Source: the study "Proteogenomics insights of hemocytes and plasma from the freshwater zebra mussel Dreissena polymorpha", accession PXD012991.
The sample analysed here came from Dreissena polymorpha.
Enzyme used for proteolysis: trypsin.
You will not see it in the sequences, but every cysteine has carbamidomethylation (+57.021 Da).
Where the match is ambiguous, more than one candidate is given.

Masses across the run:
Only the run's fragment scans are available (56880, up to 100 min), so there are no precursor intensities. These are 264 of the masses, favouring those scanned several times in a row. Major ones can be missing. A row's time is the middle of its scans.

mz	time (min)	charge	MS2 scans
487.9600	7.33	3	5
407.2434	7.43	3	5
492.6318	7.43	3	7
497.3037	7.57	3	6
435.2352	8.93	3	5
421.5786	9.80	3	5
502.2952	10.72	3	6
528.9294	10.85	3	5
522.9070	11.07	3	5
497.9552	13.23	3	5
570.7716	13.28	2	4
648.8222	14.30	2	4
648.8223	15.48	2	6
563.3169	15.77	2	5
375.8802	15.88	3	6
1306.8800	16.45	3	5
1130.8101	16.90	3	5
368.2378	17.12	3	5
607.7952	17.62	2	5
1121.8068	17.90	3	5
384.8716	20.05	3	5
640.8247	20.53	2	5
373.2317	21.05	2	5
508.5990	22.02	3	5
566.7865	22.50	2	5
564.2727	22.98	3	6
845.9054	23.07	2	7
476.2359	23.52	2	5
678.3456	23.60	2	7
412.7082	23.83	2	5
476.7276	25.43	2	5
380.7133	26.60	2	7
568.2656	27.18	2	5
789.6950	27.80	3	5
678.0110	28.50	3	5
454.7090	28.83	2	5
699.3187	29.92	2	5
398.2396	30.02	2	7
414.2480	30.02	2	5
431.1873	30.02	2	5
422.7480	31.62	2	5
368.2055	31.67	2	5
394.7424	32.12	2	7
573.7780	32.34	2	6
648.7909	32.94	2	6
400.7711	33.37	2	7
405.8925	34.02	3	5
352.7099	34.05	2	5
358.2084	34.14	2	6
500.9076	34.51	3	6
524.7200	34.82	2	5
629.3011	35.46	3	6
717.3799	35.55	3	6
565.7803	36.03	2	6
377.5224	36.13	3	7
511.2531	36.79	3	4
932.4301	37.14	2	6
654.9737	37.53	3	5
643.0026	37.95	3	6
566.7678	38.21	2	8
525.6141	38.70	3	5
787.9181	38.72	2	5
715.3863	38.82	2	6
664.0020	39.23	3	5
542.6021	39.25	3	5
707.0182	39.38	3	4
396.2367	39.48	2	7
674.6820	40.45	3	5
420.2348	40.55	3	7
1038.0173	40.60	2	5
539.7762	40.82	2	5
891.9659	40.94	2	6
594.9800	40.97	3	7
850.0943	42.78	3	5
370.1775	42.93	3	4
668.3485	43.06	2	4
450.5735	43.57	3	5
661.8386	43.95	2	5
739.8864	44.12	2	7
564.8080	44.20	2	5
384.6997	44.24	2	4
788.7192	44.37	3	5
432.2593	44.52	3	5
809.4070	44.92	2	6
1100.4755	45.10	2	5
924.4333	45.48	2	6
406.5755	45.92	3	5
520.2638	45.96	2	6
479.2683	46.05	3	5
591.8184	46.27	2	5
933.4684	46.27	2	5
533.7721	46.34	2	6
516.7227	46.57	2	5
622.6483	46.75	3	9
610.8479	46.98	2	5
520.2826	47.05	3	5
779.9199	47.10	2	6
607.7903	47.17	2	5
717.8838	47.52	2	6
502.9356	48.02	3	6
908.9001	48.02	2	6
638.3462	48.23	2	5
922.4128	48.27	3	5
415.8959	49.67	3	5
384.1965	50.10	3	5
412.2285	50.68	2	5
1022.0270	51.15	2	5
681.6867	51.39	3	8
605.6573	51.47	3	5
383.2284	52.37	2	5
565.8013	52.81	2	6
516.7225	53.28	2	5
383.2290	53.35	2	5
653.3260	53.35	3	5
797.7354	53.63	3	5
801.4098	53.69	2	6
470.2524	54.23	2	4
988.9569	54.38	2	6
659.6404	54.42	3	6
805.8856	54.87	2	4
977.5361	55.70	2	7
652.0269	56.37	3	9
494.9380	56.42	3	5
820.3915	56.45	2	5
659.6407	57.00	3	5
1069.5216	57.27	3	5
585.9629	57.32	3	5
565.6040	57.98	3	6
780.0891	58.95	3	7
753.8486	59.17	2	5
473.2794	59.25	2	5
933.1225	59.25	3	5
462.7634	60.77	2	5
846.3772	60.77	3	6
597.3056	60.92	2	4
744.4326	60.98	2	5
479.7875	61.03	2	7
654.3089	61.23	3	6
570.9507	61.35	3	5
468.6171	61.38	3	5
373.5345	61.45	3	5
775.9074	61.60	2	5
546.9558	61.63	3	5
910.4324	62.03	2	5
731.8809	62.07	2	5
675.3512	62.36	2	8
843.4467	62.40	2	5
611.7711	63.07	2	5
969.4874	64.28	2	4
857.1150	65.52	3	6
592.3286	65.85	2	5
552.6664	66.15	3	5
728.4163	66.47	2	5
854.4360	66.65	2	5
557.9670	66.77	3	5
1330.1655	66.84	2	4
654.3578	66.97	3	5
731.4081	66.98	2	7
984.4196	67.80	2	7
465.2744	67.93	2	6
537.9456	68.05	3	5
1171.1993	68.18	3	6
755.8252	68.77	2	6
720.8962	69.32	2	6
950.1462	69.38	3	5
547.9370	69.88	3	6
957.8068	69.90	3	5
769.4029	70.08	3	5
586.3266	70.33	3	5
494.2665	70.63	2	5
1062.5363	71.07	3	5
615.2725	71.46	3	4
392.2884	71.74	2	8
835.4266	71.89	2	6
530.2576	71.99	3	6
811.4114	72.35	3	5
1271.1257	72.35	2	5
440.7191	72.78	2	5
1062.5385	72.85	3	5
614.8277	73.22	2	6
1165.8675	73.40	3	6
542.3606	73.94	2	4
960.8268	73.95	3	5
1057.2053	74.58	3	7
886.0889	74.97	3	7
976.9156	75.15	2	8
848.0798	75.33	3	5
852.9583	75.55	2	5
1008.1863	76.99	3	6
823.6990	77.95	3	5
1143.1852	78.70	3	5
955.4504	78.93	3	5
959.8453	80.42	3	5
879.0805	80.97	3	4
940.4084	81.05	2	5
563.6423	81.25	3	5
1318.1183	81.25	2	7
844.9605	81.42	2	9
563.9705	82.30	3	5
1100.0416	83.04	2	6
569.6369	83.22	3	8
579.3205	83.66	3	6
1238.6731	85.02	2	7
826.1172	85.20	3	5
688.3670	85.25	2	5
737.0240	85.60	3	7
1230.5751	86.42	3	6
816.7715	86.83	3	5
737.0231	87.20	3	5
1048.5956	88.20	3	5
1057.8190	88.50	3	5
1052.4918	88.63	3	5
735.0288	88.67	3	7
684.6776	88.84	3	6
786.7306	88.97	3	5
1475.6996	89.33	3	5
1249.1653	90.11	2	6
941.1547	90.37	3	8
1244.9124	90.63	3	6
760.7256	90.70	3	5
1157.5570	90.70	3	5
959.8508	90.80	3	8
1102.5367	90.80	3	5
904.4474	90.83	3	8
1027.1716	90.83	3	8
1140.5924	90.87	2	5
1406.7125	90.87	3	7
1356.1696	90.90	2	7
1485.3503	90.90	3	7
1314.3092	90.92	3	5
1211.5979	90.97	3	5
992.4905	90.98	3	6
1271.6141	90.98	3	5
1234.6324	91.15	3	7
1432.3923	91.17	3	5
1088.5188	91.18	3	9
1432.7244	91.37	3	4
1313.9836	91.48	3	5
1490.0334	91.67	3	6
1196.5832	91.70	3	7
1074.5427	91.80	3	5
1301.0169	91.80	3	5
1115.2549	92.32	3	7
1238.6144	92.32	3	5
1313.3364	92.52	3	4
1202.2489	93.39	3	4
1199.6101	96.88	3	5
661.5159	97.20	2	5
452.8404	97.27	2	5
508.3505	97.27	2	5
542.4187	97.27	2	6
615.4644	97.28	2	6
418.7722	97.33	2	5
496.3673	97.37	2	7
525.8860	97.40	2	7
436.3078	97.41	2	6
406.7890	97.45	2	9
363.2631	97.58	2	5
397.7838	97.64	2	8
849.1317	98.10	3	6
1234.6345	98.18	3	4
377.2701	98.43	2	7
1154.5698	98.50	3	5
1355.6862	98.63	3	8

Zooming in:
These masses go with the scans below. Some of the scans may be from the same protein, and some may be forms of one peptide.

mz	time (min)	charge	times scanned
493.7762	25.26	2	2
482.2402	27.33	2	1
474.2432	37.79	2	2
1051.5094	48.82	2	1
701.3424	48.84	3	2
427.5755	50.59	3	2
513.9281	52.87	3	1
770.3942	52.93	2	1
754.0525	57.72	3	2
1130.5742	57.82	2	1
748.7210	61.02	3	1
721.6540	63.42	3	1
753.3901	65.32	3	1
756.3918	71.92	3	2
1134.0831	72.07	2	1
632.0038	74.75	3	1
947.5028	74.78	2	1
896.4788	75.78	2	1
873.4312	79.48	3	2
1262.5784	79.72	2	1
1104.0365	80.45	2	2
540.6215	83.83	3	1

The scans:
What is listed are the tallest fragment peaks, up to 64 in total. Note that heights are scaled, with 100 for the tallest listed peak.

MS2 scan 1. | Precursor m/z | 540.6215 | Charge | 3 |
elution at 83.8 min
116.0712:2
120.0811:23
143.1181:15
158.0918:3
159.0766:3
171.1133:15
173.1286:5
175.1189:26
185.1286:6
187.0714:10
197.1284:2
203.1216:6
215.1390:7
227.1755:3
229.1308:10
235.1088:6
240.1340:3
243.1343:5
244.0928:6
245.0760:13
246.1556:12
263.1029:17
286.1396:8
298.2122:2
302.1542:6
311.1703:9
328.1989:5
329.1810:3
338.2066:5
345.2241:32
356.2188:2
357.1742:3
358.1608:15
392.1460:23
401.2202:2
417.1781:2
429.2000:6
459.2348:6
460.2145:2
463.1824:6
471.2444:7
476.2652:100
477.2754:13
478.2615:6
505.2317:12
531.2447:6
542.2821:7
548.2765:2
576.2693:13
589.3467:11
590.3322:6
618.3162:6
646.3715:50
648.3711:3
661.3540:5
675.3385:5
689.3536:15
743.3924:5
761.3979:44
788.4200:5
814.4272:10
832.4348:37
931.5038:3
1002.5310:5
Fragment ions: 476.2652 = y4, 646.3715 = y6, 761.3979 = y7, 832.4348 = y8, 345.2241 = y3, 175.1189 = y1, 120.0811 = immonium F, 392.1460 = b3, 263.1029 = b2, 143.1181 = internal AV-CO, 358.1608 = internal DEI, 171.1133 = internal AV, 689.3536 = b6, 245.0760 = internal DE, 246.1556 = y2, 505.2317 = b4, 589.3467 = y5, 229.1308 = y2-NH3, 187.0714 = internal AD, 814.4272 = y8-H2O, 286.1396 = internal VAD, 215.1390 = internal EI-CO, 471.2444 = internal DEIL, 302.1542 = internal GIM, 235.1088 = a2, 185.1286 = internal LA, 244.0928 = internal ADG, 618.3162 = b5, 459.2348 = y4-NH3, 243.1343 = internal EI, 661.3540 = a6, 743.3924 = y7-H2O, 338.2066 = internal EIL-H2O, 328.1989 = y3-NH3, 788.4200 = b7, 227.1755 = internal IL, 931.5038 = y9, 159.0766 = internal AD-CO, 357.1742 = internal AVAD, 158.0918 = y1-NH3, 417.1781 = internal DGIM, 356.2188 = internal EIL, 298.2122 = internal ILA, 401.2202 = internal GIMV
Candidates, best first:
  FDEILAVADGIMVAR 99%
Protein: Pyruvate kinase (DPMN_181123, A0A9D4I507)

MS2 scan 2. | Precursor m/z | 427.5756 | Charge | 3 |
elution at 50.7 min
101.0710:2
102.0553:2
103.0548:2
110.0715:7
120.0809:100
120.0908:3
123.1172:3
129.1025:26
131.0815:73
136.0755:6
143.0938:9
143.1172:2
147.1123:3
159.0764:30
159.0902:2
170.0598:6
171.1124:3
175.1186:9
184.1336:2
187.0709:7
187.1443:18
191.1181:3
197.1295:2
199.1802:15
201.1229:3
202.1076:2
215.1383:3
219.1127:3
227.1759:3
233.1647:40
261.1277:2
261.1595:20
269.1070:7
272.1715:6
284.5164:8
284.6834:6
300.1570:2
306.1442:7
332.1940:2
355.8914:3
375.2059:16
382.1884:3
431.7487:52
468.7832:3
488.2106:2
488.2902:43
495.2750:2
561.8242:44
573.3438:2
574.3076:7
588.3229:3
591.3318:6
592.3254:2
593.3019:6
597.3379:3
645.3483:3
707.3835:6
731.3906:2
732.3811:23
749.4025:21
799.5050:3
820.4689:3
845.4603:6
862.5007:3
Fragment ions: 120.0809 = immonium F, 131.0815 = a2, 431.7487 = y7++, 561.8242 = y9++, 488.2902 = y8++, 233.1647 = internal FL-CO, 159.0764 = b2, 732.3811 = y6-NH3, 749.4025 = y6, 261.1595 = internal FL, 375.2059 = y6++, 199.1802 = internal LI-CO, 175.1186 = y1, 306.1442 = b3, 574.3076 = y4-NH3, 272.1715 = y2, 136.0755 = immonium Y, 845.4603 = y7-NH3, 591.3318 = y4, 191.1181 = internal AF-CO, 645.3483 = y5-NH3, 201.1229 = internal IS, 597.3379 = y10++, 227.1759 = internal LI, 219.1127 = internal AF, 731.3906 = y6-H2O, 332.1940 = internal AFL
Candidates, best first:
  SAFLISAYRPR 99%
Protein: Pyruvate kinase (DPMN_181123, A0A9D4I507)

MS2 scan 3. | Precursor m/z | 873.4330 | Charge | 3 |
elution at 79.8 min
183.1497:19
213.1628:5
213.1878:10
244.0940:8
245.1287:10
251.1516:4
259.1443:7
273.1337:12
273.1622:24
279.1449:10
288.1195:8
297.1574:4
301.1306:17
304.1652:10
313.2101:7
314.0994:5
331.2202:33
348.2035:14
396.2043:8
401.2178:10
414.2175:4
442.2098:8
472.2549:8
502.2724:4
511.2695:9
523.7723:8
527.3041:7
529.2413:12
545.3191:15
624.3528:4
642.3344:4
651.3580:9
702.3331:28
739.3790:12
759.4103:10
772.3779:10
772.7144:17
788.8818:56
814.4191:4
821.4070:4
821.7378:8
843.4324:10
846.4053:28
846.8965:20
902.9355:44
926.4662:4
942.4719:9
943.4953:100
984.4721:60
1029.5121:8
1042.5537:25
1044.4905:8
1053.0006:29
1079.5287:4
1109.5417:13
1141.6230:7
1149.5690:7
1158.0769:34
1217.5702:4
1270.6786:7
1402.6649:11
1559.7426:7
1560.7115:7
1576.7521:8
Fragment ions: 984.4721 = y16++, 788.8818 = y13++, 902.9355 = y15++, 1158.0769 = y19++, 331.2202 = y2, 1053.0006 = y17++, 846.4053 = y14++, 702.3331 = y11-NH3++, 273.1622 = y4++, 772.7144 = y19+++ isotope, 301.1306 = internal HY, 545.3191 = y4, 348.2035 = internal PIH, 1109.5417 = y18++, 273.1337 = internal HY-CO, 739.3790 = internal PIHYID, 529.2413 = internal HYID, 1402.6649 = y11-H2O, 759.4103 = y6, 245.1287 = internal FP, 772.3779 = y19+++, 401.2178 = b4, 843.4324 = y7-NH3, 304.1652 = b3, 651.3580 = b6, 511.2695 = internal PIHY, 821.7378 = y20+++ isotope, 1576.7521 = y13, 523.7723 = y8++, 1044.4905 = y17-NH3++, 1029.5121 = y8-NH3, 244.0940 = internal NE, 527.3041 = y4-H2O, 1559.7426 = y13-NH3, 313.2101 = y2-H2O, 1149.5690 = y19-NH3++, 814.4191 = b7, 251.1516 = internal IH, 821.4070 = y20+++, 624.3528 = internal PIHYI, 642.3344 = y5-H2O, 414.2175 = internal IHY
Candidates, best first:
  GVFPIHYIDGVMNEWTVDVDRR 99%
Protein: Pyruvate kinase (DPMN_181123, A0A9D4I507)

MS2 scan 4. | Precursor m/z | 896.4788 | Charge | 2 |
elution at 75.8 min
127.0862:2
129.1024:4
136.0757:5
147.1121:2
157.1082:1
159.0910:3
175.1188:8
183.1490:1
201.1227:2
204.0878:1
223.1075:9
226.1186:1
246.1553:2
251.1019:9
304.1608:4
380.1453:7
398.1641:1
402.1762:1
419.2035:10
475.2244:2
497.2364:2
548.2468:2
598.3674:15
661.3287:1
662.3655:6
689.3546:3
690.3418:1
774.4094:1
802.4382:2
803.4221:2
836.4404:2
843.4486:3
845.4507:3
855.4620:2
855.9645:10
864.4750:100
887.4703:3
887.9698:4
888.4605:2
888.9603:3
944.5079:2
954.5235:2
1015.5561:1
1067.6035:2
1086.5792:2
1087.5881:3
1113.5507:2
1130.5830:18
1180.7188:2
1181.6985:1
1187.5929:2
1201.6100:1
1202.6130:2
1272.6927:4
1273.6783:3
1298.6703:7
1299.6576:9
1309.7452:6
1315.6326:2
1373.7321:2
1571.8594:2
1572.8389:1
Fragment ions: 864.4750 = precursor-CH4SO++, 1130.5830 = b10, 598.3674 = y6-CH4SO, 419.2035 = b3, 175.1188 = y1, 662.3655 = y6, 1309.7452 = y13-CH4SO, 887.9698 = precursor-NH3++, 845.4507 = b7, 887.4703 = precursor-H2O++, 548.2468 = b4, 1113.5507 = b10-NH3, 246.1553 = y2, 1373.7321 = y13, 1187.5929 = b11, 774.4094 = b6, 1015.5561 = b9, 157.1082 = y1-H2O, 402.1762 = b3-NH3, 661.3287 = b5
Candidates, best first:
  RFDEILAVADGIM(ox)VAR 99%
Protein: Pyruvate kinase (DPMN_181123, A0A9D4I507)

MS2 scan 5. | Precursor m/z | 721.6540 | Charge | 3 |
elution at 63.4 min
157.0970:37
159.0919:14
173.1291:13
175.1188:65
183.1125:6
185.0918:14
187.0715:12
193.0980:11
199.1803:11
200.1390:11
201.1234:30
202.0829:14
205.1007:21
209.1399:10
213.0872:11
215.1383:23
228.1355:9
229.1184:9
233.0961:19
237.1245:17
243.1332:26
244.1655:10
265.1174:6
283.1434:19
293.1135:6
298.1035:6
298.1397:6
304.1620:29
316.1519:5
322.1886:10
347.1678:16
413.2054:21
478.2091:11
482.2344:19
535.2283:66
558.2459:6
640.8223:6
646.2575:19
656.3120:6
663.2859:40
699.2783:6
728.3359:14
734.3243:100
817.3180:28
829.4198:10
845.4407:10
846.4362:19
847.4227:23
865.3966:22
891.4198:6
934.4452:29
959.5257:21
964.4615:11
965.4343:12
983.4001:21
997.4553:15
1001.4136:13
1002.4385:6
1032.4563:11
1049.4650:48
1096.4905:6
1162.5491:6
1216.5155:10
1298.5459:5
Fragment ions: 734.3243 = y7, 535.2283 = y5, 175.1188 = y1, 1049.4650 = y10, 663.2859 = y6, 157.0970 = internal PS-CO, 201.1234 = internal SI, 934.4452 = y9, 817.3180 = b8, 243.1332 = b2, 215.1383 = a2, 983.4001 = b10-H2O, 413.2054 = internal DPSI, 646.2575 = y6-NH3, 347.1678 = y3, 185.0918 = internal PS, 173.1291 = internal SI-CO, 1001.4136 = b10, 187.0715 = internal EG, 478.2091 = y4, 213.0872 = internal DP, 229.1184 = internal ID, 298.1397 = internal SID-H2O, 558.2459 = b5, 1096.4905 = b11-H2O, 1162.5491 = y11, 183.1125 = internal SI-H2O, 316.1519 = internal SID, 1298.5459 = b13-H2O
Candidates, best first:
  IEEGEGSDPSIDSLAQGMGDR 99%
Protein: Pyruvate kinase (DPMN_181123, A0A9D4I507)

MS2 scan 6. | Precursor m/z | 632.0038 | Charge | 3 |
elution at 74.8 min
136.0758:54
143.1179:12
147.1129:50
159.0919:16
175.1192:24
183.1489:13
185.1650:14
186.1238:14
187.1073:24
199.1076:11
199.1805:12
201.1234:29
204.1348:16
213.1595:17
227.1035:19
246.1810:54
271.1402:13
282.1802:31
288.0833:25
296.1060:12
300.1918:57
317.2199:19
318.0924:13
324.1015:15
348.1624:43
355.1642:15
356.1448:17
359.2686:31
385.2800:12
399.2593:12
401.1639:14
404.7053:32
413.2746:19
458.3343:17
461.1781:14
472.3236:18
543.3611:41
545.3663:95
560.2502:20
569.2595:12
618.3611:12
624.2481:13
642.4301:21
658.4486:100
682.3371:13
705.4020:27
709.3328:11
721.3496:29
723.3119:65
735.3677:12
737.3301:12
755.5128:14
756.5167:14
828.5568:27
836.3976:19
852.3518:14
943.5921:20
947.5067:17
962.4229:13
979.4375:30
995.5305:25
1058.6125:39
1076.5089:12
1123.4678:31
Fragment ions: 658.4486 = y6, 545.3663 = y5, 723.3119 = b6, 300.1918 = internal ISV, 246.1810 = y2, 136.0758 = immonium Y, 147.1129 = y1, 1058.6125 = y10, 359.2686 = y3, 1123.4678 = b10, 282.1802 = internal ISV-H2O, 828.5568 = y8, 288.0833 = internal DDG, 560.2502 = b5, 943.5921 = y9, 413.2746 = internal LISV, 836.3976 = b7, 947.5067 = precursor++, 458.3343 = y4, 401.1639 = internal IDDG, 461.1781 = internal GDKC, 399.2593 = internal SVIV
Candidates, best first:
  VGDKCYIDDGLISVIVK 99%
Protein: Pyruvate kinase (DPMN_181123, A0A9D4I507)
Further peaks fit a co-eluting peptide: GTDKTFAPEEISAMVLGK (3+), giving 204.1348 = y2, 317.2199 = y3, 618.3611 = y6, 705.4020 = y7, 721.3496 = b7

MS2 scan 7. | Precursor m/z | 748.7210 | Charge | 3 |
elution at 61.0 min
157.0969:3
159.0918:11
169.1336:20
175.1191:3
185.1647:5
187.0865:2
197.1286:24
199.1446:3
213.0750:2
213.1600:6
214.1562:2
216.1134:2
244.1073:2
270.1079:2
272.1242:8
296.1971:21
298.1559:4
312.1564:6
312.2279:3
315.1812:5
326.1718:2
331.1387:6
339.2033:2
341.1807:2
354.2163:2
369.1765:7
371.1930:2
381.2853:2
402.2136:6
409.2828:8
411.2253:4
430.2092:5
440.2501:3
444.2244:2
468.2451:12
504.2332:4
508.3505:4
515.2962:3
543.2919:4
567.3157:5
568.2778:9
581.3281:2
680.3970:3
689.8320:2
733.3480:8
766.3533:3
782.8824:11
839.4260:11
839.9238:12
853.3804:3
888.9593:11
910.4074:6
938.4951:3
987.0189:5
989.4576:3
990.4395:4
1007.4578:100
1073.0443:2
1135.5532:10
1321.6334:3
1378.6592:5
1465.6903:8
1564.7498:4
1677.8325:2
Fragment ions: 1007.4578 = y10, 197.1286 = internal PV, 296.1971 = internal PVV, 169.1336 = internal PV-CO, 839.9238 = y16++ isotope, 468.2451 = b5, 782.8824 = y15++, 888.9593 = y17++, 159.0918 = immonium W, 839.4260 = y16++, 1135.5532 = y11, 568.2778 = y11++, 733.3480 = y14++, 272.1242 = b3, 1465.6903 = y14, 409.2828 = internal PVVI, 369.1765 = b4, 910.4074 = y9, 312.1564 = internal DPV, 213.1600 = internal VI, 331.1387 = internal SGW, 315.1812 = internal WK, 185.1647 = internal VI-CO, 567.3157 = b6, 987.0189 = y19++, 1378.6592 = y13, 430.2092 = internal VSGW, 1564.7498 = y15, 504.2332 = y10++, 990.4395 = y10-NH3, 508.3505 = internal PVVIV, 411.2253 = internal DPVV, 175.1191 = y1, 440.2501 = a5, 989.4576 = y10-H2O, 680.3970 = b7, 766.3533 = y7, 1321.6334 = y12, 157.0969 = b2, 853.3804 = y8, 199.1446 = internal VV, 938.4951 = y18++, 312.2279 = internal VVI, 341.1807 = a4, 1677.8325 = y16, 270.1079 = internal GDP, 689.8320 = y13++, 1073.0443 = y21++, 244.1073 = internal GW, 216.1134 = internal GW-CO
Candidates, best first:
  VGDPVVIVSGWKPGSGSTNTMR 99%
Protein: Pyruvate kinase (DPMN_181123, A0A9D4I507)

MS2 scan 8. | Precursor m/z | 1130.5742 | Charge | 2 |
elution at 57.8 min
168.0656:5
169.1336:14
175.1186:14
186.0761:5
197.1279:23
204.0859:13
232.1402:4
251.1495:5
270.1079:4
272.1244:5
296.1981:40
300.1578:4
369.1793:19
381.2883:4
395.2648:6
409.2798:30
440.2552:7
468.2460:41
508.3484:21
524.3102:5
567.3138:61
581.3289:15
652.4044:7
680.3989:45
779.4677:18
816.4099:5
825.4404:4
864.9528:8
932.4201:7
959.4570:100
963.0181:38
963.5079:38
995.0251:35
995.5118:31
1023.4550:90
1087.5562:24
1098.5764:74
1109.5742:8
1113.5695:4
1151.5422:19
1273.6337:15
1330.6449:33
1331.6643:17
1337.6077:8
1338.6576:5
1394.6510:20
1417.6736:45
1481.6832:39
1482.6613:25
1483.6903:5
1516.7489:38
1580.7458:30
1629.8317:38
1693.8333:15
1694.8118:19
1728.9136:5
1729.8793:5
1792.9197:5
Against scan 7, the neutral mass is about 15.99 Da heavier. Shared peaks include that scan's b3, b4, b5, b6, b7 and y1. Shifted by that mass: that scan's y10 to 1023.4550, y11 to 1151.5422, y13 to 1394.6510, y14 to 1481.6832, y15 to 1580.7458.
Fragment ions: 959.4570 = y10-CH4SO, 1023.4550 = y10, 1098.5764 = precursor-CH4SO++, 567.3138 = b6, 680.3989 = b7, 468.2460 = b5, 296.1981 = internal PVV, 1481.6832 = y14, 1516.7489 = y15-CH4SO, 1629.8317 = y16-CH4SO, 963.0181 = y19-CH4SO++, 995.0251 = y19++, 1330.6449 = y13-CH4SO, 1580.7458 = y15, 409.2798 = internal PVVI, 1087.5562 = y11-CH4SO, 508.3484 = internal PVVIV, 1394.6510 = y13, 1151.5422 = y11, 369.1793 = b4, 779.4677 = b8, 1693.8333 = y16, 1273.6337 = y12-CH4SO, 175.1186 = y1, 652.4044 = a7, 1792.9197 = y17, 272.1244 = b3, 1728.9136 = y17-CH4SO, 270.1079 = internal GDP
Candidates, best first:
  VGDPVVIVSGWKPGSGSTNTM(ox)R 99%
Protein: Pyruvate kinase (DPMN_181123, A0A9D4I507)

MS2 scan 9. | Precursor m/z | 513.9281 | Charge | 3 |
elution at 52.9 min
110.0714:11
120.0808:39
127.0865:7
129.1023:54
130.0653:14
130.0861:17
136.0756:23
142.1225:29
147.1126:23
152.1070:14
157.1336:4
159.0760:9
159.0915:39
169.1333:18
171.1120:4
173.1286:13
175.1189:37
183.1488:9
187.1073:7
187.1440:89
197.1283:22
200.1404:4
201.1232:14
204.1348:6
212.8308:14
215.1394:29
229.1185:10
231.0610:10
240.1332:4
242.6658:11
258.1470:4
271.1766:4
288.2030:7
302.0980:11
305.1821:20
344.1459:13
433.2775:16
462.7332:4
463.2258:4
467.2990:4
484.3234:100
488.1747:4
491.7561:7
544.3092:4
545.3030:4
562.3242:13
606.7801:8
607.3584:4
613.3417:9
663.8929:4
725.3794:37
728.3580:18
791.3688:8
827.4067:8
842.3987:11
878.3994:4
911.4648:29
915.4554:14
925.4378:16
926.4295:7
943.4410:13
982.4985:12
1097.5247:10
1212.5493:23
Fragment ions: 187.1440 = a2, 129.1023 = y1-H2O, 159.0915 = immonium W, 725.3794 = y6, 911.4648 = y7, 215.1394 = b2, 1212.5493 = y10, 136.0756 = immonium Y, 147.1126 = y1, 197.1283 = b2-H2O, 305.1821 = y3, 130.0861 = y1-NH3, 433.2775 = y4, 201.1232 = internal ID-CO, 344.1459 = internal IDD, 562.3242 = y5, 982.4985 = y8, 302.0980 = internal DDA, 231.0610 = internal DD, 1097.5247 = y9, 229.1185 = internal ID, 159.0760 = internal GT, 606.7801 = y10++, 491.7561 = y8++, 240.1332 = internal EK-H2O, 258.1470 = internal EK, 488.1747 = internal DDAW, 544.3092 = y5-H2O
Candidates, best first:
  LTIDDAWYEKGTK 98%
Protein: Pyruvate kinase (DPMN_181123, A0A9D4I507)

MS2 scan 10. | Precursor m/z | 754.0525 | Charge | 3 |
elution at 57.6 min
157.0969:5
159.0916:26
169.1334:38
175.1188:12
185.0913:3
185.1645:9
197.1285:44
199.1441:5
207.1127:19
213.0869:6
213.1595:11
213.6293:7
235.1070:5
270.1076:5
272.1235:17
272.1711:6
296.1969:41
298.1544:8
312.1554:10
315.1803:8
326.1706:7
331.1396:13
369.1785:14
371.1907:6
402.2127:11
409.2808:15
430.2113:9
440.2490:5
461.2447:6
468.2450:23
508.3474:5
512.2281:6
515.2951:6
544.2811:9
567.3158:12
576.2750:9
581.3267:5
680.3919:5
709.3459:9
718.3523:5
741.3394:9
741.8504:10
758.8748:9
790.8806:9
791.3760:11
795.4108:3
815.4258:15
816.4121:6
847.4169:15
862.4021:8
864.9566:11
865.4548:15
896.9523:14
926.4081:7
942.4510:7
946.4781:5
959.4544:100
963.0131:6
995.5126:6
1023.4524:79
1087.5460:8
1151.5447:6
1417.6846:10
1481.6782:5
The same neutral mass as scan 8, in a different charge state and at about the same time. The peaks in common include scan 8's b4, b5, b6, b7, y1, y10, y11 and y14.
Fragment ions: 959.4544 = y10-CH4SO, 1023.4524 = y10, 296.1969 = internal PVV, 159.0916 = immonium W, 468.2450 = b5, 272.1235 = b3, 847.4169 = y16++, 865.4548 = y17-CH4SO++ isotope, 409.2808 = internal PVVI, 369.1785 = b4, 896.9523 = y17++, 331.1396 = internal SGW, 567.3158 = b6, 175.1188 = y1, 791.3760 = y15++ isotope, 864.9566 = y17-CH4SO++, 1417.6846 = y14-CH4SO, 312.1554 = internal DPV, 758.8748 = y15-CH4SO++, 790.8806 = y15++, 741.3394 = y14++, 544.2811 = y11-CH4SO++, 576.2750 = y11++, 709.3459 = y14-CH4SO++, 1087.5460 = y11-CH4SO, 862.4021 = y9-CH4SO, 926.4081 = y9, 1151.5447 = y11, 512.2281 = y10++, 508.3474 = internal PVVIV, 946.4781 = y18++, 1481.6782 = y14, 680.3919 = b7, 440.2490 = a5, 270.1076 = internal GDP, 157.0969 = b2
Candidates, best first:
  VGDPVVIVSGWKPGSGSTNTM(ox)R 99%
Protein: Pyruvate kinase (DPMN_181123, A0A9D4I507)

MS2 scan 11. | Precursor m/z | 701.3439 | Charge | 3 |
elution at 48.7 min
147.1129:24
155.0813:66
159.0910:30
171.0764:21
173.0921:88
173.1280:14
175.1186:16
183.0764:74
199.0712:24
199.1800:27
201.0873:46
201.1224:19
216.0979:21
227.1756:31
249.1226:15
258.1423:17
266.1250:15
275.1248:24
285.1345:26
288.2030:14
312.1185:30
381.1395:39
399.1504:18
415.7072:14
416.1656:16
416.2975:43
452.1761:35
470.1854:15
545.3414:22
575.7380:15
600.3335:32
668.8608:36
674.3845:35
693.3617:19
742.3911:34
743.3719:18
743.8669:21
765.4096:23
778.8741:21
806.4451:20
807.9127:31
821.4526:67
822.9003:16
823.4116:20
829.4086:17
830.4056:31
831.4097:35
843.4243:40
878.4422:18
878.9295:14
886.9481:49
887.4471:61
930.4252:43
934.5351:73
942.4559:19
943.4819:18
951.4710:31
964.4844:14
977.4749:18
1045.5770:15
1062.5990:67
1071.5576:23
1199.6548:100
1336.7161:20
Fragment ions: 1199.6548 = y9, 173.0921 = a2, 183.0764 = b2-H2O, 934.5351 = y7, 821.4526 = y6, 1062.5990 = y8, 887.4471 = y14++ isotope, 886.9481 = y14++, 201.0873 = b2, 416.2975 = y3, 843.4243 = y13++, 668.8608 = y10++, 674.3845 = y5, 742.3911 = y11++, 600.3335 = y9++, 807.9127 = y12++, 951.4710 = y15++, 312.1185 = b3-H2O, 285.1345 = internal FH, 147.1129 = y1, 275.1248 = internal HH, 545.3414 = y4, 1336.7161 = y10, 942.4559 = y15-H2O++, 878.4422 = y14-NH3++, 399.1504 = b4-H2O, 470.1854 = b5-H2O, 1045.5770 = y8-NH3, 266.1250 = internal HQ, 575.7380 = b10-H2O++
Candidates, best first:
  EAESAMFHHQLFEELRK 99%
Protein: Pyruvate kinase (DPMN_181123, A0A9D4I507)

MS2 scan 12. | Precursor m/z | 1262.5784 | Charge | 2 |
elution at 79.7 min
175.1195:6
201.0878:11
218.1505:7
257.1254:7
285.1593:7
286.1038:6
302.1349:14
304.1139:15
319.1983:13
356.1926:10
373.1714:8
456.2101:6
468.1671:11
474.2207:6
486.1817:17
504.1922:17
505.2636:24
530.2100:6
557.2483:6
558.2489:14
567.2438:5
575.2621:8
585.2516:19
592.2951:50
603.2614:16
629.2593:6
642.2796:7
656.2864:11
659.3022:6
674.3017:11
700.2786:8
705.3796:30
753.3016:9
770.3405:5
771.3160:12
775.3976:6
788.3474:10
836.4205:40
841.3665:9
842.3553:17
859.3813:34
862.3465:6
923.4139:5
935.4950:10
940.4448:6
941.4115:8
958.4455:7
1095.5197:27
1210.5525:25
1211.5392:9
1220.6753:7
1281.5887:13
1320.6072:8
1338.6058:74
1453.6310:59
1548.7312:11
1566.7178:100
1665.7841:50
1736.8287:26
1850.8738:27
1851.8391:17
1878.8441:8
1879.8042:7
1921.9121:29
Fragment ions: 1566.7178 = y15, 1338.6058 = y13, 1453.6310 = y14, 592.2951 = y6, 1665.7841 = y16, 836.4205 = y8, 859.3813 = b9, 705.3796 = y7, 1921.9121 = y19, 1095.5197 = y10, 1850.8738 = y18, 1736.8287 = y17, 1210.5525 = y11, 505.2636 = y5, 585.2516 = b6-H2O, 504.1922 = b5, 486.1817 = b5-H2O, 842.3553 = b9-NH3, 603.2614 = b6, 304.1139 = internal TSD, 302.1349 = b3, 319.1983 = y3, 1281.5887 = y12, 771.3160 = b8-NH3, 674.3017 = b7, 201.0878 = b2, 656.2864 = b7-H2O, 356.1926 = internal VANA, 788.3474 = b8, 935.4950 = y9, 841.3665 = b9-H2O, 575.2621 = y6-NH3, 373.1714 = internal SDVA, 1320.6072 = y13-H2O, 257.1254 = internal ANA, 958.4455 = b10, 218.1505 = y2, 940.4448 = b10-H2O, 286.1038 = internal TSD-H2O, 770.3405 = b8-H2O
Candidates, best first:
  AETSDVANAVLDGADCVMLSGETAK 99%
Protein: Pyruvate kinase (DPMN_181123, A0A9D4I507)

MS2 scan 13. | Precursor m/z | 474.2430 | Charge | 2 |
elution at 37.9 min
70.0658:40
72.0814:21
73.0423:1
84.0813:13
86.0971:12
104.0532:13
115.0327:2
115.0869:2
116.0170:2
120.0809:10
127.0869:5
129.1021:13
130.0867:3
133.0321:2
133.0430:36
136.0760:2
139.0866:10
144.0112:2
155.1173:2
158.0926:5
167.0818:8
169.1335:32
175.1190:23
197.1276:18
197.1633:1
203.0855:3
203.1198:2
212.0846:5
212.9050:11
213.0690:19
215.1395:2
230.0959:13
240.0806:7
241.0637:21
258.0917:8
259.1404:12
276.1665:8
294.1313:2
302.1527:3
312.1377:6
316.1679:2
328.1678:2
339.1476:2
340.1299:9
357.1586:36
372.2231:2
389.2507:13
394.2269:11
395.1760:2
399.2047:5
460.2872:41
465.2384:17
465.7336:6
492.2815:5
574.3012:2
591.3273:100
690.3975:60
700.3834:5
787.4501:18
Fragment ions: 591.3273 = y5, 690.3975 = y6, 460.2872 = y4, 70.0658 = immonium P, 133.0430 = a1, 357.1586 = b3, 169.1335 = internal PV-CO, 175.1190 = y1, 72.0814 = immonium V, 787.4501 = y7, 197.1276 = internal PV, 465.2384 = precursor-H2O++, 389.2507 = y3, 230.0959 = a2, 104.0532 = immonium M, 259.1404 = y2-NH3, 86.0971 = immonium L/I, 394.2269 = y7++, 258.0917 = b2, 276.1665 = y2, 240.0806 = b2-H2O, 465.7336 = precursor-NH3++, 399.2047 = internal PVMA, 158.0926 = y1-NH3, 302.1527 = internal VMA, 203.0855 = internal MA, 372.2231 = y3-NH3, 574.3012 = y5-NH3, 316.1679 = internal MAI, 328.1678 = internal PVM, 215.1395 = internal IT, 339.1476 = b3-H2O
Candidates, best first:
  CPVMAITR 99%
Protein: Pyruvate kinase (DPMN_181123, A0A9D4I507)

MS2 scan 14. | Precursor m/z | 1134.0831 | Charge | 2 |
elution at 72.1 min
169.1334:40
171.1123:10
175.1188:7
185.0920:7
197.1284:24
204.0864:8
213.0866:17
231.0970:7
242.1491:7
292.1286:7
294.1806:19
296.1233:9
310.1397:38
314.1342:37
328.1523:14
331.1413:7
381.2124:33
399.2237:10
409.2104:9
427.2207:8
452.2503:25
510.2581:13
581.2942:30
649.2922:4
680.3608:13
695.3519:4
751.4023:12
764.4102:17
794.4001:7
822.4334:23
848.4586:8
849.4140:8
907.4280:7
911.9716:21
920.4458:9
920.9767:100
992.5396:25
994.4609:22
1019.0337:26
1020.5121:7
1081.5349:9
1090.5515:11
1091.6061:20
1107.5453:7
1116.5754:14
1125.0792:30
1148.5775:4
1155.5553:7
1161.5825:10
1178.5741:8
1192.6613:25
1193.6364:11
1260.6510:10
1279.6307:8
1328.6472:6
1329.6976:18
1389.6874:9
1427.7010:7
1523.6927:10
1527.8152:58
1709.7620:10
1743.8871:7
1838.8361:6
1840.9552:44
Fragment ions: 920.9767 = y18++, 1527.8152 = y15, 1840.9552 = y18, 169.1334 = internal PV-CO, 310.1397 = b3-H2O, 314.1342 = internal PTD, 381.2124 = y3, 581.2942 = y5, 1125.0792 = precursor-H2O++, 1019.0337 = y20++, 1192.6613 = y12, 992.5396 = y10, 452.2503 = y4, 197.1284 = internal PV, 822.4334 = y8, 911.9716 = y18-H2O++, 1091.6061 = y11, 294.1806 = y2, 764.4102 = y15++, 213.0866 = b2-H2O, 328.1523 = b3, 510.2581 = internal PVPTD, 680.3608 = y6, 751.4023 = y7, 171.1123 = internal VA, 399.2237 = a4, 296.1233 = internal PTD-H2O, 409.2104 = b4-H2O, 427.2207 = b4, 231.0970 = b2, 794.4001 = b16++, 242.1491 = internal AVA, 1743.8871 = y17, 1427.7010 = b14-H2O, 1328.6472 = b13-H2O, 649.2922 = internal PTDPTH
Candidates, best first:
  ETPVPTDPTHTVAVAAVEASFK 99%
Protein: Pyruvate kinase (DPMN_181123, A0A9D4I507)

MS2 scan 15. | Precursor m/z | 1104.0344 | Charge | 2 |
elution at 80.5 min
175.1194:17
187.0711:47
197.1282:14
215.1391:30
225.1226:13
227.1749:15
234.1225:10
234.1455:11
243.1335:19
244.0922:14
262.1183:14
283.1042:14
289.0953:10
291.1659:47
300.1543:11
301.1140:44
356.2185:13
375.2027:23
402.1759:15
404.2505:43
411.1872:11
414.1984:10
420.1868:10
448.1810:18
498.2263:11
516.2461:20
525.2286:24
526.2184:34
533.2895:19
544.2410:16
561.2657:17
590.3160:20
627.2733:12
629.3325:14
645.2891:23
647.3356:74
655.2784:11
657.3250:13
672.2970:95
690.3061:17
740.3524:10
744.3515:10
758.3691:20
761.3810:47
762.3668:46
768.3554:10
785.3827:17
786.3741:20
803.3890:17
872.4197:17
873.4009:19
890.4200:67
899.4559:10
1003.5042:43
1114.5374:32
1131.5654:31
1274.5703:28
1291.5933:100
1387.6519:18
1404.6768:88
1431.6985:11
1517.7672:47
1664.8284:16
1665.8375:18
Fragment ions: 1291.5933 = y12, 672.2970 = b6-H2O, 1404.6768 = y13, 647.3356 = y7, 890.4200 = y9, 187.0711 = internal GE, 761.3810 = y8, 291.1659 = y3, 1517.7672 = y14, 301.1140 = internal GEN, 1003.5042 = y10, 404.2505 = y4, 526.2184 = b5-NH3, 1114.5374 = y11-NH3, 1131.5654 = y11, 215.1391 = a2, 1274.5703 = y12-NH3, 525.2286 = b5-H2O, 375.2027 = internal NFL, 590.3160 = y6, 786.3741 = b7-NH3, 533.2895 = y5, 243.1335 = b2, 873.4009 = y9-NH3, 448.1810 = internal GENF, 1387.6519 = y13-NH3, 1665.8375 = y15 isotope, 872.4197 = y9-H2O, 785.3827 = b7-H2O, 803.3890 = b7, 690.3061 = b6, 1664.8284 = y15, 227.1749 = internal LL, 629.3325 = y7-H2O, 262.1183 = internal NF, 244.0922 = internal EN, 283.1042 = internal GEN-H2O, 225.1226 = b2-H2O, 411.1872 = b4-H2O, 234.1455 = y2, 300.1543 = b3, 899.4559 = b8-NH3, 414.1984 = internal IGEN, 289.0953 = internal CQ, 744.3515 = y8-NH3, 234.1225 = internal NF-CO
Candidates, best first:
  EIGENFLLCQIENGGELGSK 99%
Protein: Pyruvate kinase (DPMN_181123, A0A9D4I507)

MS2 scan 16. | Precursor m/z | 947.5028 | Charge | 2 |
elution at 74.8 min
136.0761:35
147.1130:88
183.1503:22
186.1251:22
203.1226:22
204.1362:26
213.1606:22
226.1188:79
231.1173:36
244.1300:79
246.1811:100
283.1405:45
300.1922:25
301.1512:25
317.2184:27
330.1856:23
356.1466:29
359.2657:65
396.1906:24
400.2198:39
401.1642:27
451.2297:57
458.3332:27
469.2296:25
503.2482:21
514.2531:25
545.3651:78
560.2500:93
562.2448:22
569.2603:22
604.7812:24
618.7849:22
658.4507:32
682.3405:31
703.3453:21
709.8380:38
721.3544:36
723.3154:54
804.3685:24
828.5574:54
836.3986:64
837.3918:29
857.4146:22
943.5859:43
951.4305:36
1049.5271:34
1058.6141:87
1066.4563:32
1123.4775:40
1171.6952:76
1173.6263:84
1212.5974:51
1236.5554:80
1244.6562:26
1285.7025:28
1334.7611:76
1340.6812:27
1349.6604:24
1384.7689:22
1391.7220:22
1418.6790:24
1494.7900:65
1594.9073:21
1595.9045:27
Same neutral mass as scan 6, in a different charge state and at about the same time. The peaks in common include scan 6's y2, y3, y4, y5, y6, y8, y9 and y10.
Fragment ions: 246.1811 = y2, 560.2500 = b5, 147.1130 = y1, 1058.6141 = y10, 1236.5554 = b11, 244.1300 = a3, 545.3651 = y5, 1171.6952 = y11, 1334.7611 = y12, 359.2657 = y3, 1494.7900 = y13, 836.3986 = b7, 828.5574 = y8, 723.3154 = b6, 943.5859 = y9, 1123.4775 = b10, 400.2198 = b4, 709.8380 = b13-H2O++, 951.4305 = b8, 136.0761 = immonium Y, 1066.4563 = b9, 658.4507 = y6, 401.1642 = internal IDDG, 458.3332 = y4, 301.1512 = internal GDK, 300.1922 = internal ISV, 1418.6790 = b13-H2O, 213.1606 = internal VI, 618.7849 = b11++, 562.2448 = b10++
Candidates, best first:
  VGDKCYIDDGLISVIVK 99%
Protein: Pyruvate kinase (DPMN_181123, A0A9D4I507)
Further peaks fit a co-eluting peptide: GTDKTFAPEEISAMVLGK (2+), giving 204.1362 = y2, 317.2184 = y3, 503.2482 = b5, 721.3544 = b7, 1173.6263 = y11, 1244.6562 = y12, 1391.7220 = y13

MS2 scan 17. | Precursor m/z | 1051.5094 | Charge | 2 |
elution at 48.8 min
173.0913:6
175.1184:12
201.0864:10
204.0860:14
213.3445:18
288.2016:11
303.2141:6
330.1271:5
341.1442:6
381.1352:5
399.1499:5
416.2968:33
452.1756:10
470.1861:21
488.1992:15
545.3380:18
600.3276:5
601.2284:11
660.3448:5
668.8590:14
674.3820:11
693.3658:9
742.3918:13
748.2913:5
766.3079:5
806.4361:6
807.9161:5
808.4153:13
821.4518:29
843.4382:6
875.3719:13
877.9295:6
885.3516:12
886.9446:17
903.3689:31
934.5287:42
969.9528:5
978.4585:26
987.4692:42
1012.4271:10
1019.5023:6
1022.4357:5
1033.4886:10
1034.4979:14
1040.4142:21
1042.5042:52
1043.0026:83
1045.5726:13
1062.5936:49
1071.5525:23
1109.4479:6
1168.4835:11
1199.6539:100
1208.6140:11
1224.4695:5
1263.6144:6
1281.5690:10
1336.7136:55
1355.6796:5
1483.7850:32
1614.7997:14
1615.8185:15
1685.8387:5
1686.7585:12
Same neutral mass as scan 11, at another charge and at about the same time. Recurring here: scan 11's y9, y9++, y10, y10++, y11++, y12++, y13++ and y14++.
Fragment ions: 1199.6539 = y9, 1043.0026 = precursor-NH3++, 1336.7136 = y10, 1042.5042 = precursor-H2O++, 1062.5936 = y8, 934.5287 = y7, 416.2968 = y3, 1483.7850 = y11, 903.3689 = b8, 821.4518 = y6, 978.4585 = b16++, 470.1861 = b5-H2O, 1040.4142 = b9, 545.3380 = y4, 886.9446 = y14++, 488.1992 = b5, 668.8590 = y10++, 1614.7997 = y12, 742.3918 = y11++, 875.3719 = a8, 1045.5726 = y8-NH3, 885.3516 = b8-H2O, 601.2284 = b6-H2O, 1168.4835 = b10, 674.3820 = y5, 201.0864 = b2, 1281.5690 = b11, 1012.4271 = a9, 173.0913 = a2, 877.9295 = y14-H2O++, 843.4382 = y13++, 303.2141 = y2, 600.3276 = y9++, 399.1499 = b4-H2O, 969.9528 = b16-NH3++, 748.2913 = b7-H2O, 330.1271 = b3, 766.3079 = b7, 660.3448 = y10-NH3++, 807.9161 = y12++, 1685.8387 = y13
Candidates, best first:
  EAESAMFHHQLFEELRK 99%
Protein: Pyruvate kinase (DPMN_181123, A0A9D4I507)

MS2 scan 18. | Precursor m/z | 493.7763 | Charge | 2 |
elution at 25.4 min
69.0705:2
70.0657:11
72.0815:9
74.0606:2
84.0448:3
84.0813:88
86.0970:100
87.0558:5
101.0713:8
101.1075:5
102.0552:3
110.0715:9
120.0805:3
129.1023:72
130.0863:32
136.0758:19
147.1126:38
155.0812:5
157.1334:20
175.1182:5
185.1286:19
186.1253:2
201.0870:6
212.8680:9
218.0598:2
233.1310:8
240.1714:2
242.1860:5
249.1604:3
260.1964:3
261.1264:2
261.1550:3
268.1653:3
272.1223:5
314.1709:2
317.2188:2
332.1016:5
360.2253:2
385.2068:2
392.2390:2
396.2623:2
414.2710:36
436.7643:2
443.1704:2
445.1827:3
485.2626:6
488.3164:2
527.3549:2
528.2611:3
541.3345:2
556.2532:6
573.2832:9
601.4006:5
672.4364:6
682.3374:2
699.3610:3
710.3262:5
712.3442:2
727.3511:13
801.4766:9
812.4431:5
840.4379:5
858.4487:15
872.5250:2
Fragment ions: 86.0970 = immonium L/I, 84.0813 = immonium K-NH3, 129.1023 = y1-H2O, 147.1126 = y1, 414.2710 = y4, 130.0863 = y1-NH3, 858.4487 = y8, 727.3511 = b7, 70.0657 = immonium P, 573.2832 = b5, 485.2626 = precursor-NH3++, 556.2532 = b5-NH3, 840.4379 = b8, 332.1016 = internal GCN, 155.0812 = internal PG, 710.3262 = b7-NH3, 101.1075 = a1, 242.1860 = y2-H2O, 812.4431 = a8, 87.0558 = immonium N, 699.3610 = a7, 268.1653 = internal LPG, 260.1964 = y2, 445.1827 = internal GCNL, 218.0598 = internal GC, 317.2188 = y3, 443.1704 = b4-NH3, 527.3549 = y5, 186.1253 = b2, 396.2623 = y4-H2O
Candidates, best first:
  KGCNLPGIK 99%
Protein: Pyruvate kinase (DPMN_181123, A0A9D4I507)

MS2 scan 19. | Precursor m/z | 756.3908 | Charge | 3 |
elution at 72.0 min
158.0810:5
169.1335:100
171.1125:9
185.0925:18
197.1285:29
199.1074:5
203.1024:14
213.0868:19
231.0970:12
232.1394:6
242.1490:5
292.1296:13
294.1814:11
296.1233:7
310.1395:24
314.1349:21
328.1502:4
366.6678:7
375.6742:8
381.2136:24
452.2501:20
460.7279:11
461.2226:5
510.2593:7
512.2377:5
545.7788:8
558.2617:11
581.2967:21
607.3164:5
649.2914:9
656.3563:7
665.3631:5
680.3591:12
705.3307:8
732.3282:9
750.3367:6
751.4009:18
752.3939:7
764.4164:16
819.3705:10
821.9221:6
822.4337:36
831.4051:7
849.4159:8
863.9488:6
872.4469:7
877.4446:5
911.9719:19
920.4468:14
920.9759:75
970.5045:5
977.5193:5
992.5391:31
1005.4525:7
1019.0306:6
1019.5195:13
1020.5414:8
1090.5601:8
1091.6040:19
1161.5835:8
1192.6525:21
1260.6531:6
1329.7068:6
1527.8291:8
Same neutral mass as scan 14, at another charge and at about the same time. Recurring here: scan 14's y8, y10, y11, y12, y15, y15++, y18++ and y20++.
Fragment ions: 169.1335 = internal PV-CO, 920.9759 = y18++, 822.4337 = y8, 992.5391 = y10, 197.1285 = internal PV, 381.2136 = y3, 310.1395 = b3-H2O, 1192.6525 = y12, 314.1349 = internal PTD, 581.2967 = y5, 452.2501 = y4, 911.9719 = y18-H2O++, 213.0868 = b2-H2O, 1091.6040 = y11, 751.4009 = y7, 764.4164 = y15++, 203.1024 = a2, 920.4468 = b9-H2O, 680.3591 = y6, 231.0970 = b2, 294.1814 = y2, 171.1125 = internal VA, 649.2914 = internal PTDPTH, 1527.8291 = y15, 656.3563 = y13-H2O++, 872.4469 = y17++, 296.1233 = internal PTD-H2O, 1329.7068 = y13, 821.9221 = y16++, 1019.0306 = y20++, 607.3164 = b6-H2O, 199.1074 = internal TP, 970.5045 = y19++, 665.3631 = y13++, 512.2377 = internal PTDPT, 242.1490 = internal AVA, 328.1502 = b3
Candidates, best first:
  ETPVPTDPTHTVAVAAVEASFK 99%
Protein: Pyruvate kinase (DPMN_181123, A0A9D4I507)

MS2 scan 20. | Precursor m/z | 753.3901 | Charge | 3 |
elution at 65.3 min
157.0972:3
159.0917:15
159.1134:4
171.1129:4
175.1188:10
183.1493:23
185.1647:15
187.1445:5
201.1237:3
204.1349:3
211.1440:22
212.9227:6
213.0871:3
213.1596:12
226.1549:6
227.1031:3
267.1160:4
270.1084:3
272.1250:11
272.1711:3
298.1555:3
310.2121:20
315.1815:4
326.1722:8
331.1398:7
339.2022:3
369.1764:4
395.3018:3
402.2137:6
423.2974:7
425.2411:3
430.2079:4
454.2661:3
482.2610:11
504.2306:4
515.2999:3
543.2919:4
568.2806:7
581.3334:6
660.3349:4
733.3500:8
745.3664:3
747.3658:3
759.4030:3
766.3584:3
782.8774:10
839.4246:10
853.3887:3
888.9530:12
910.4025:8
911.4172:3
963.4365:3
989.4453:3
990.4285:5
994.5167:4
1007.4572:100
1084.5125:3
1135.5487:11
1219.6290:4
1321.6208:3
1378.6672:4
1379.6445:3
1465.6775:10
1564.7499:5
Fragment ions: no assignments
Candidates, best first: no reliable match

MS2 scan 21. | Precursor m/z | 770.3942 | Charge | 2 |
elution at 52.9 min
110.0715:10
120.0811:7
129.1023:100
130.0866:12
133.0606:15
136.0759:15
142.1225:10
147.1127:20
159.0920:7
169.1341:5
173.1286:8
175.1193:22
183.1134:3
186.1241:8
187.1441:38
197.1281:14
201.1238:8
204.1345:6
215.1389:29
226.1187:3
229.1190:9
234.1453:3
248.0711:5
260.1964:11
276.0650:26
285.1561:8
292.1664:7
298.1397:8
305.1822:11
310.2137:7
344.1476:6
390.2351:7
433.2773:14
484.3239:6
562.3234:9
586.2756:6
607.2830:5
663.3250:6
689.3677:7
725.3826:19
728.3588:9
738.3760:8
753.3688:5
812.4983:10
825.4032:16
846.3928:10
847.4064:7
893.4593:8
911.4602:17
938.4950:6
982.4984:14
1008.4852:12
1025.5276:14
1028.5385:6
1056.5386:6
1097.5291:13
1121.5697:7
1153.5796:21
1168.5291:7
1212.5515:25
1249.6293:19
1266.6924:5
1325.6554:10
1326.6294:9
The same neutral mass as scan 9, at another charge and at about the same time. Recurring here: scan 9's y3, y4, y5, y6, y7, y8, y9 and y10.
Fragment ions: 129.1023 = y1-H2O, 187.1441 = a2, 215.1389 = b2, 1212.5515 = y10, 147.1127 = y1, 725.3826 = y6, 911.4602 = y7, 136.0759 = immonium Y, 982.4984 = y8, 197.1281 = b2-H2O, 433.2773 = y4, 1097.5291 = y9, 130.0866 = y1-NH3, 305.1822 = y3, 562.3234 = y5, 893.4593 = y7-H2O, 159.0920 = immonium W, 310.2137 = b3-H2O, 663.3250 = y11++, 344.1476 = internal IDD, 607.2830 = internal WYEK
Candidates, best first:
  LTIDDAWYEKGTK 90%
Protein: Pyruvate kinase (DPMN_181123, A0A9D4I507)

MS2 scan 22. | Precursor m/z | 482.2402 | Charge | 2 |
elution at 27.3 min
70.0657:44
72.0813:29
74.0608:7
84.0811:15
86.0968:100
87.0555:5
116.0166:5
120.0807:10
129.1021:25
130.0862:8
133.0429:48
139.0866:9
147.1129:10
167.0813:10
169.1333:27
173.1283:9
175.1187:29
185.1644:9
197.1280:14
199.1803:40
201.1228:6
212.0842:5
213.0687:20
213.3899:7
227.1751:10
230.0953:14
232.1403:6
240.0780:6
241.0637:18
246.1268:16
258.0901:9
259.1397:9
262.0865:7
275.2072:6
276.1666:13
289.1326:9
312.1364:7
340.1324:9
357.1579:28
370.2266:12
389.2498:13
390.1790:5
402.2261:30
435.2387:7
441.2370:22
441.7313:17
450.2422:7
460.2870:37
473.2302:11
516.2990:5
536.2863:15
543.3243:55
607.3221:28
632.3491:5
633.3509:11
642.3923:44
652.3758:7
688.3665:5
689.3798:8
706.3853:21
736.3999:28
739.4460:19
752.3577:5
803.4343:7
Compared with scan 13, this peptide measures about 15.99 Da heavier. Recurring here: that scan's b2, b3, y1, y2, y3 and y4. Moved by the same mass, divided by the ion's charge: scan 13's y5 to 607.3221, y6 to 706.3853, y7++ to 402.2261.
Fragment ions: 86.0968 = immonium L/I, 543.3243 = y5-CH4SO, 133.0429 = a1, 70.0657 = immonium P, 642.3923 = y6-CH4SO, 460.2870 = y4, 402.2261 = y7++, 72.0813 = immonium V, 175.1187 = y1, 607.3221 = y5, 357.1579 = b3, 169.1333 = internal PV-CO, 706.3853 = y6, 739.4460 = y7-CH4SO, 197.1280 = internal PV, 230.0953 = a2, 389.2498 = y3, 276.1666 = y2, 370.2266 = y7-CH4SO++, 473.2302 = precursor-H2O++, 258.0901 = b2, 259.1397 = y2-NH3, 450.2422 = precursor-CH4SO++, 74.0608 = immonium T, 240.0780 = b2-H2O
Candidates, best first:
  CPVM(ox)AITR 99%
Protein: Pyruvate kinase (DPMN_181123, A0A9D4I507)

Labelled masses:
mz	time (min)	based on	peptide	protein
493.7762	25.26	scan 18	KGCNLPGIK	Pyruvate kinase (A0A9D4I507)
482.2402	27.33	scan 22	CPVM(ox)AITR	Pyruvate kinase (A0A9D4I507)
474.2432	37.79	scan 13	CPVMAITR	Pyruvate kinase (A0A9D4I507)
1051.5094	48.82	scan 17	EAESAMFHHQLFEELRK	Pyruvate kinase (A0A9D4I507)
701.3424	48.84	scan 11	EAESAMFHHQLFEELRK	Pyruvate kinase (A0A9D4I507)
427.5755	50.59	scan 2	SAFLISAYRPR	Pyruvate kinase (A0A9D4I507)
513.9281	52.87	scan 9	LTIDDAWYEKGTK	Pyruvate kinase (A0A9D4I507)
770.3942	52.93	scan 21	LTIDDAWYEKGTK	Pyruvate kinase (A0A9D4I507)
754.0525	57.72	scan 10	VGDPVVIVSGWKPGSGSTNTM(ox)R	Pyruvate kinase (A0A9D4I507)
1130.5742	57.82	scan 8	VGDPVVIVSGWKPGSGSTNTM(ox)R	Pyruvate kinase (A0A9D4I507)
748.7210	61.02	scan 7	VGDPVVIVSGWKPGSGSTNTMR	Pyruvate kinase (A0A9D4I507)
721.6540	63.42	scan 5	IEEGEGSDPSIDSLAQGMGDR	Pyruvate kinase (A0A9D4I507)
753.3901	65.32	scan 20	unknown	-
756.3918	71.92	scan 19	ETPVPTDPTHTVAVAAVEASFK	Pyruvate kinase (A0A9D4I507)
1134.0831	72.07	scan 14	ETPVPTDPTHTVAVAAVEASFK	Pyruvate kinase (A0A9D4I507)
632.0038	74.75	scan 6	VGDKCYIDDGLISVIVK	Pyruvate kinase (A0A9D4I507)
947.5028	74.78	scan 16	VGDKCYIDDGLISVIVK	Pyruvate kinase (A0A9D4I507)
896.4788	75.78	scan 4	RFDEILAVADGIM(ox)VAR	Pyruvate kinase (A0A9D4I507)
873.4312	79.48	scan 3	GVFPIHYIDGVMNEWTVDVDRR	Pyruvate kinase (A0A9D4I507)
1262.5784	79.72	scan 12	AETSDVANAVLDGADCVMLSGETAK	Pyruvate kinase (A0A9D4I507)
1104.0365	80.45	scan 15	EIGENFLLCQIENGGELGSK	Pyruvate kinase (A0A9D4I507)
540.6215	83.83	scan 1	FDEILAVADGIMVAR	Pyruvate kinase (A0A9D4I507)

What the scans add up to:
- Scans 1, 2, 3, 4, 5, 6, 7, 8, 9, 10, 11, 12, 13, 14, 15, 16, 17, 18, 19, 21 and 22: 14 peptides of Pyruvate kinase (DPMN_181123, A0A9D4I507). These scans cover residues 194-206, 222-267, 331-346, 395-419, 436-474, 489-507, 520-541, 557-578 and 606-626 of its 630 residues.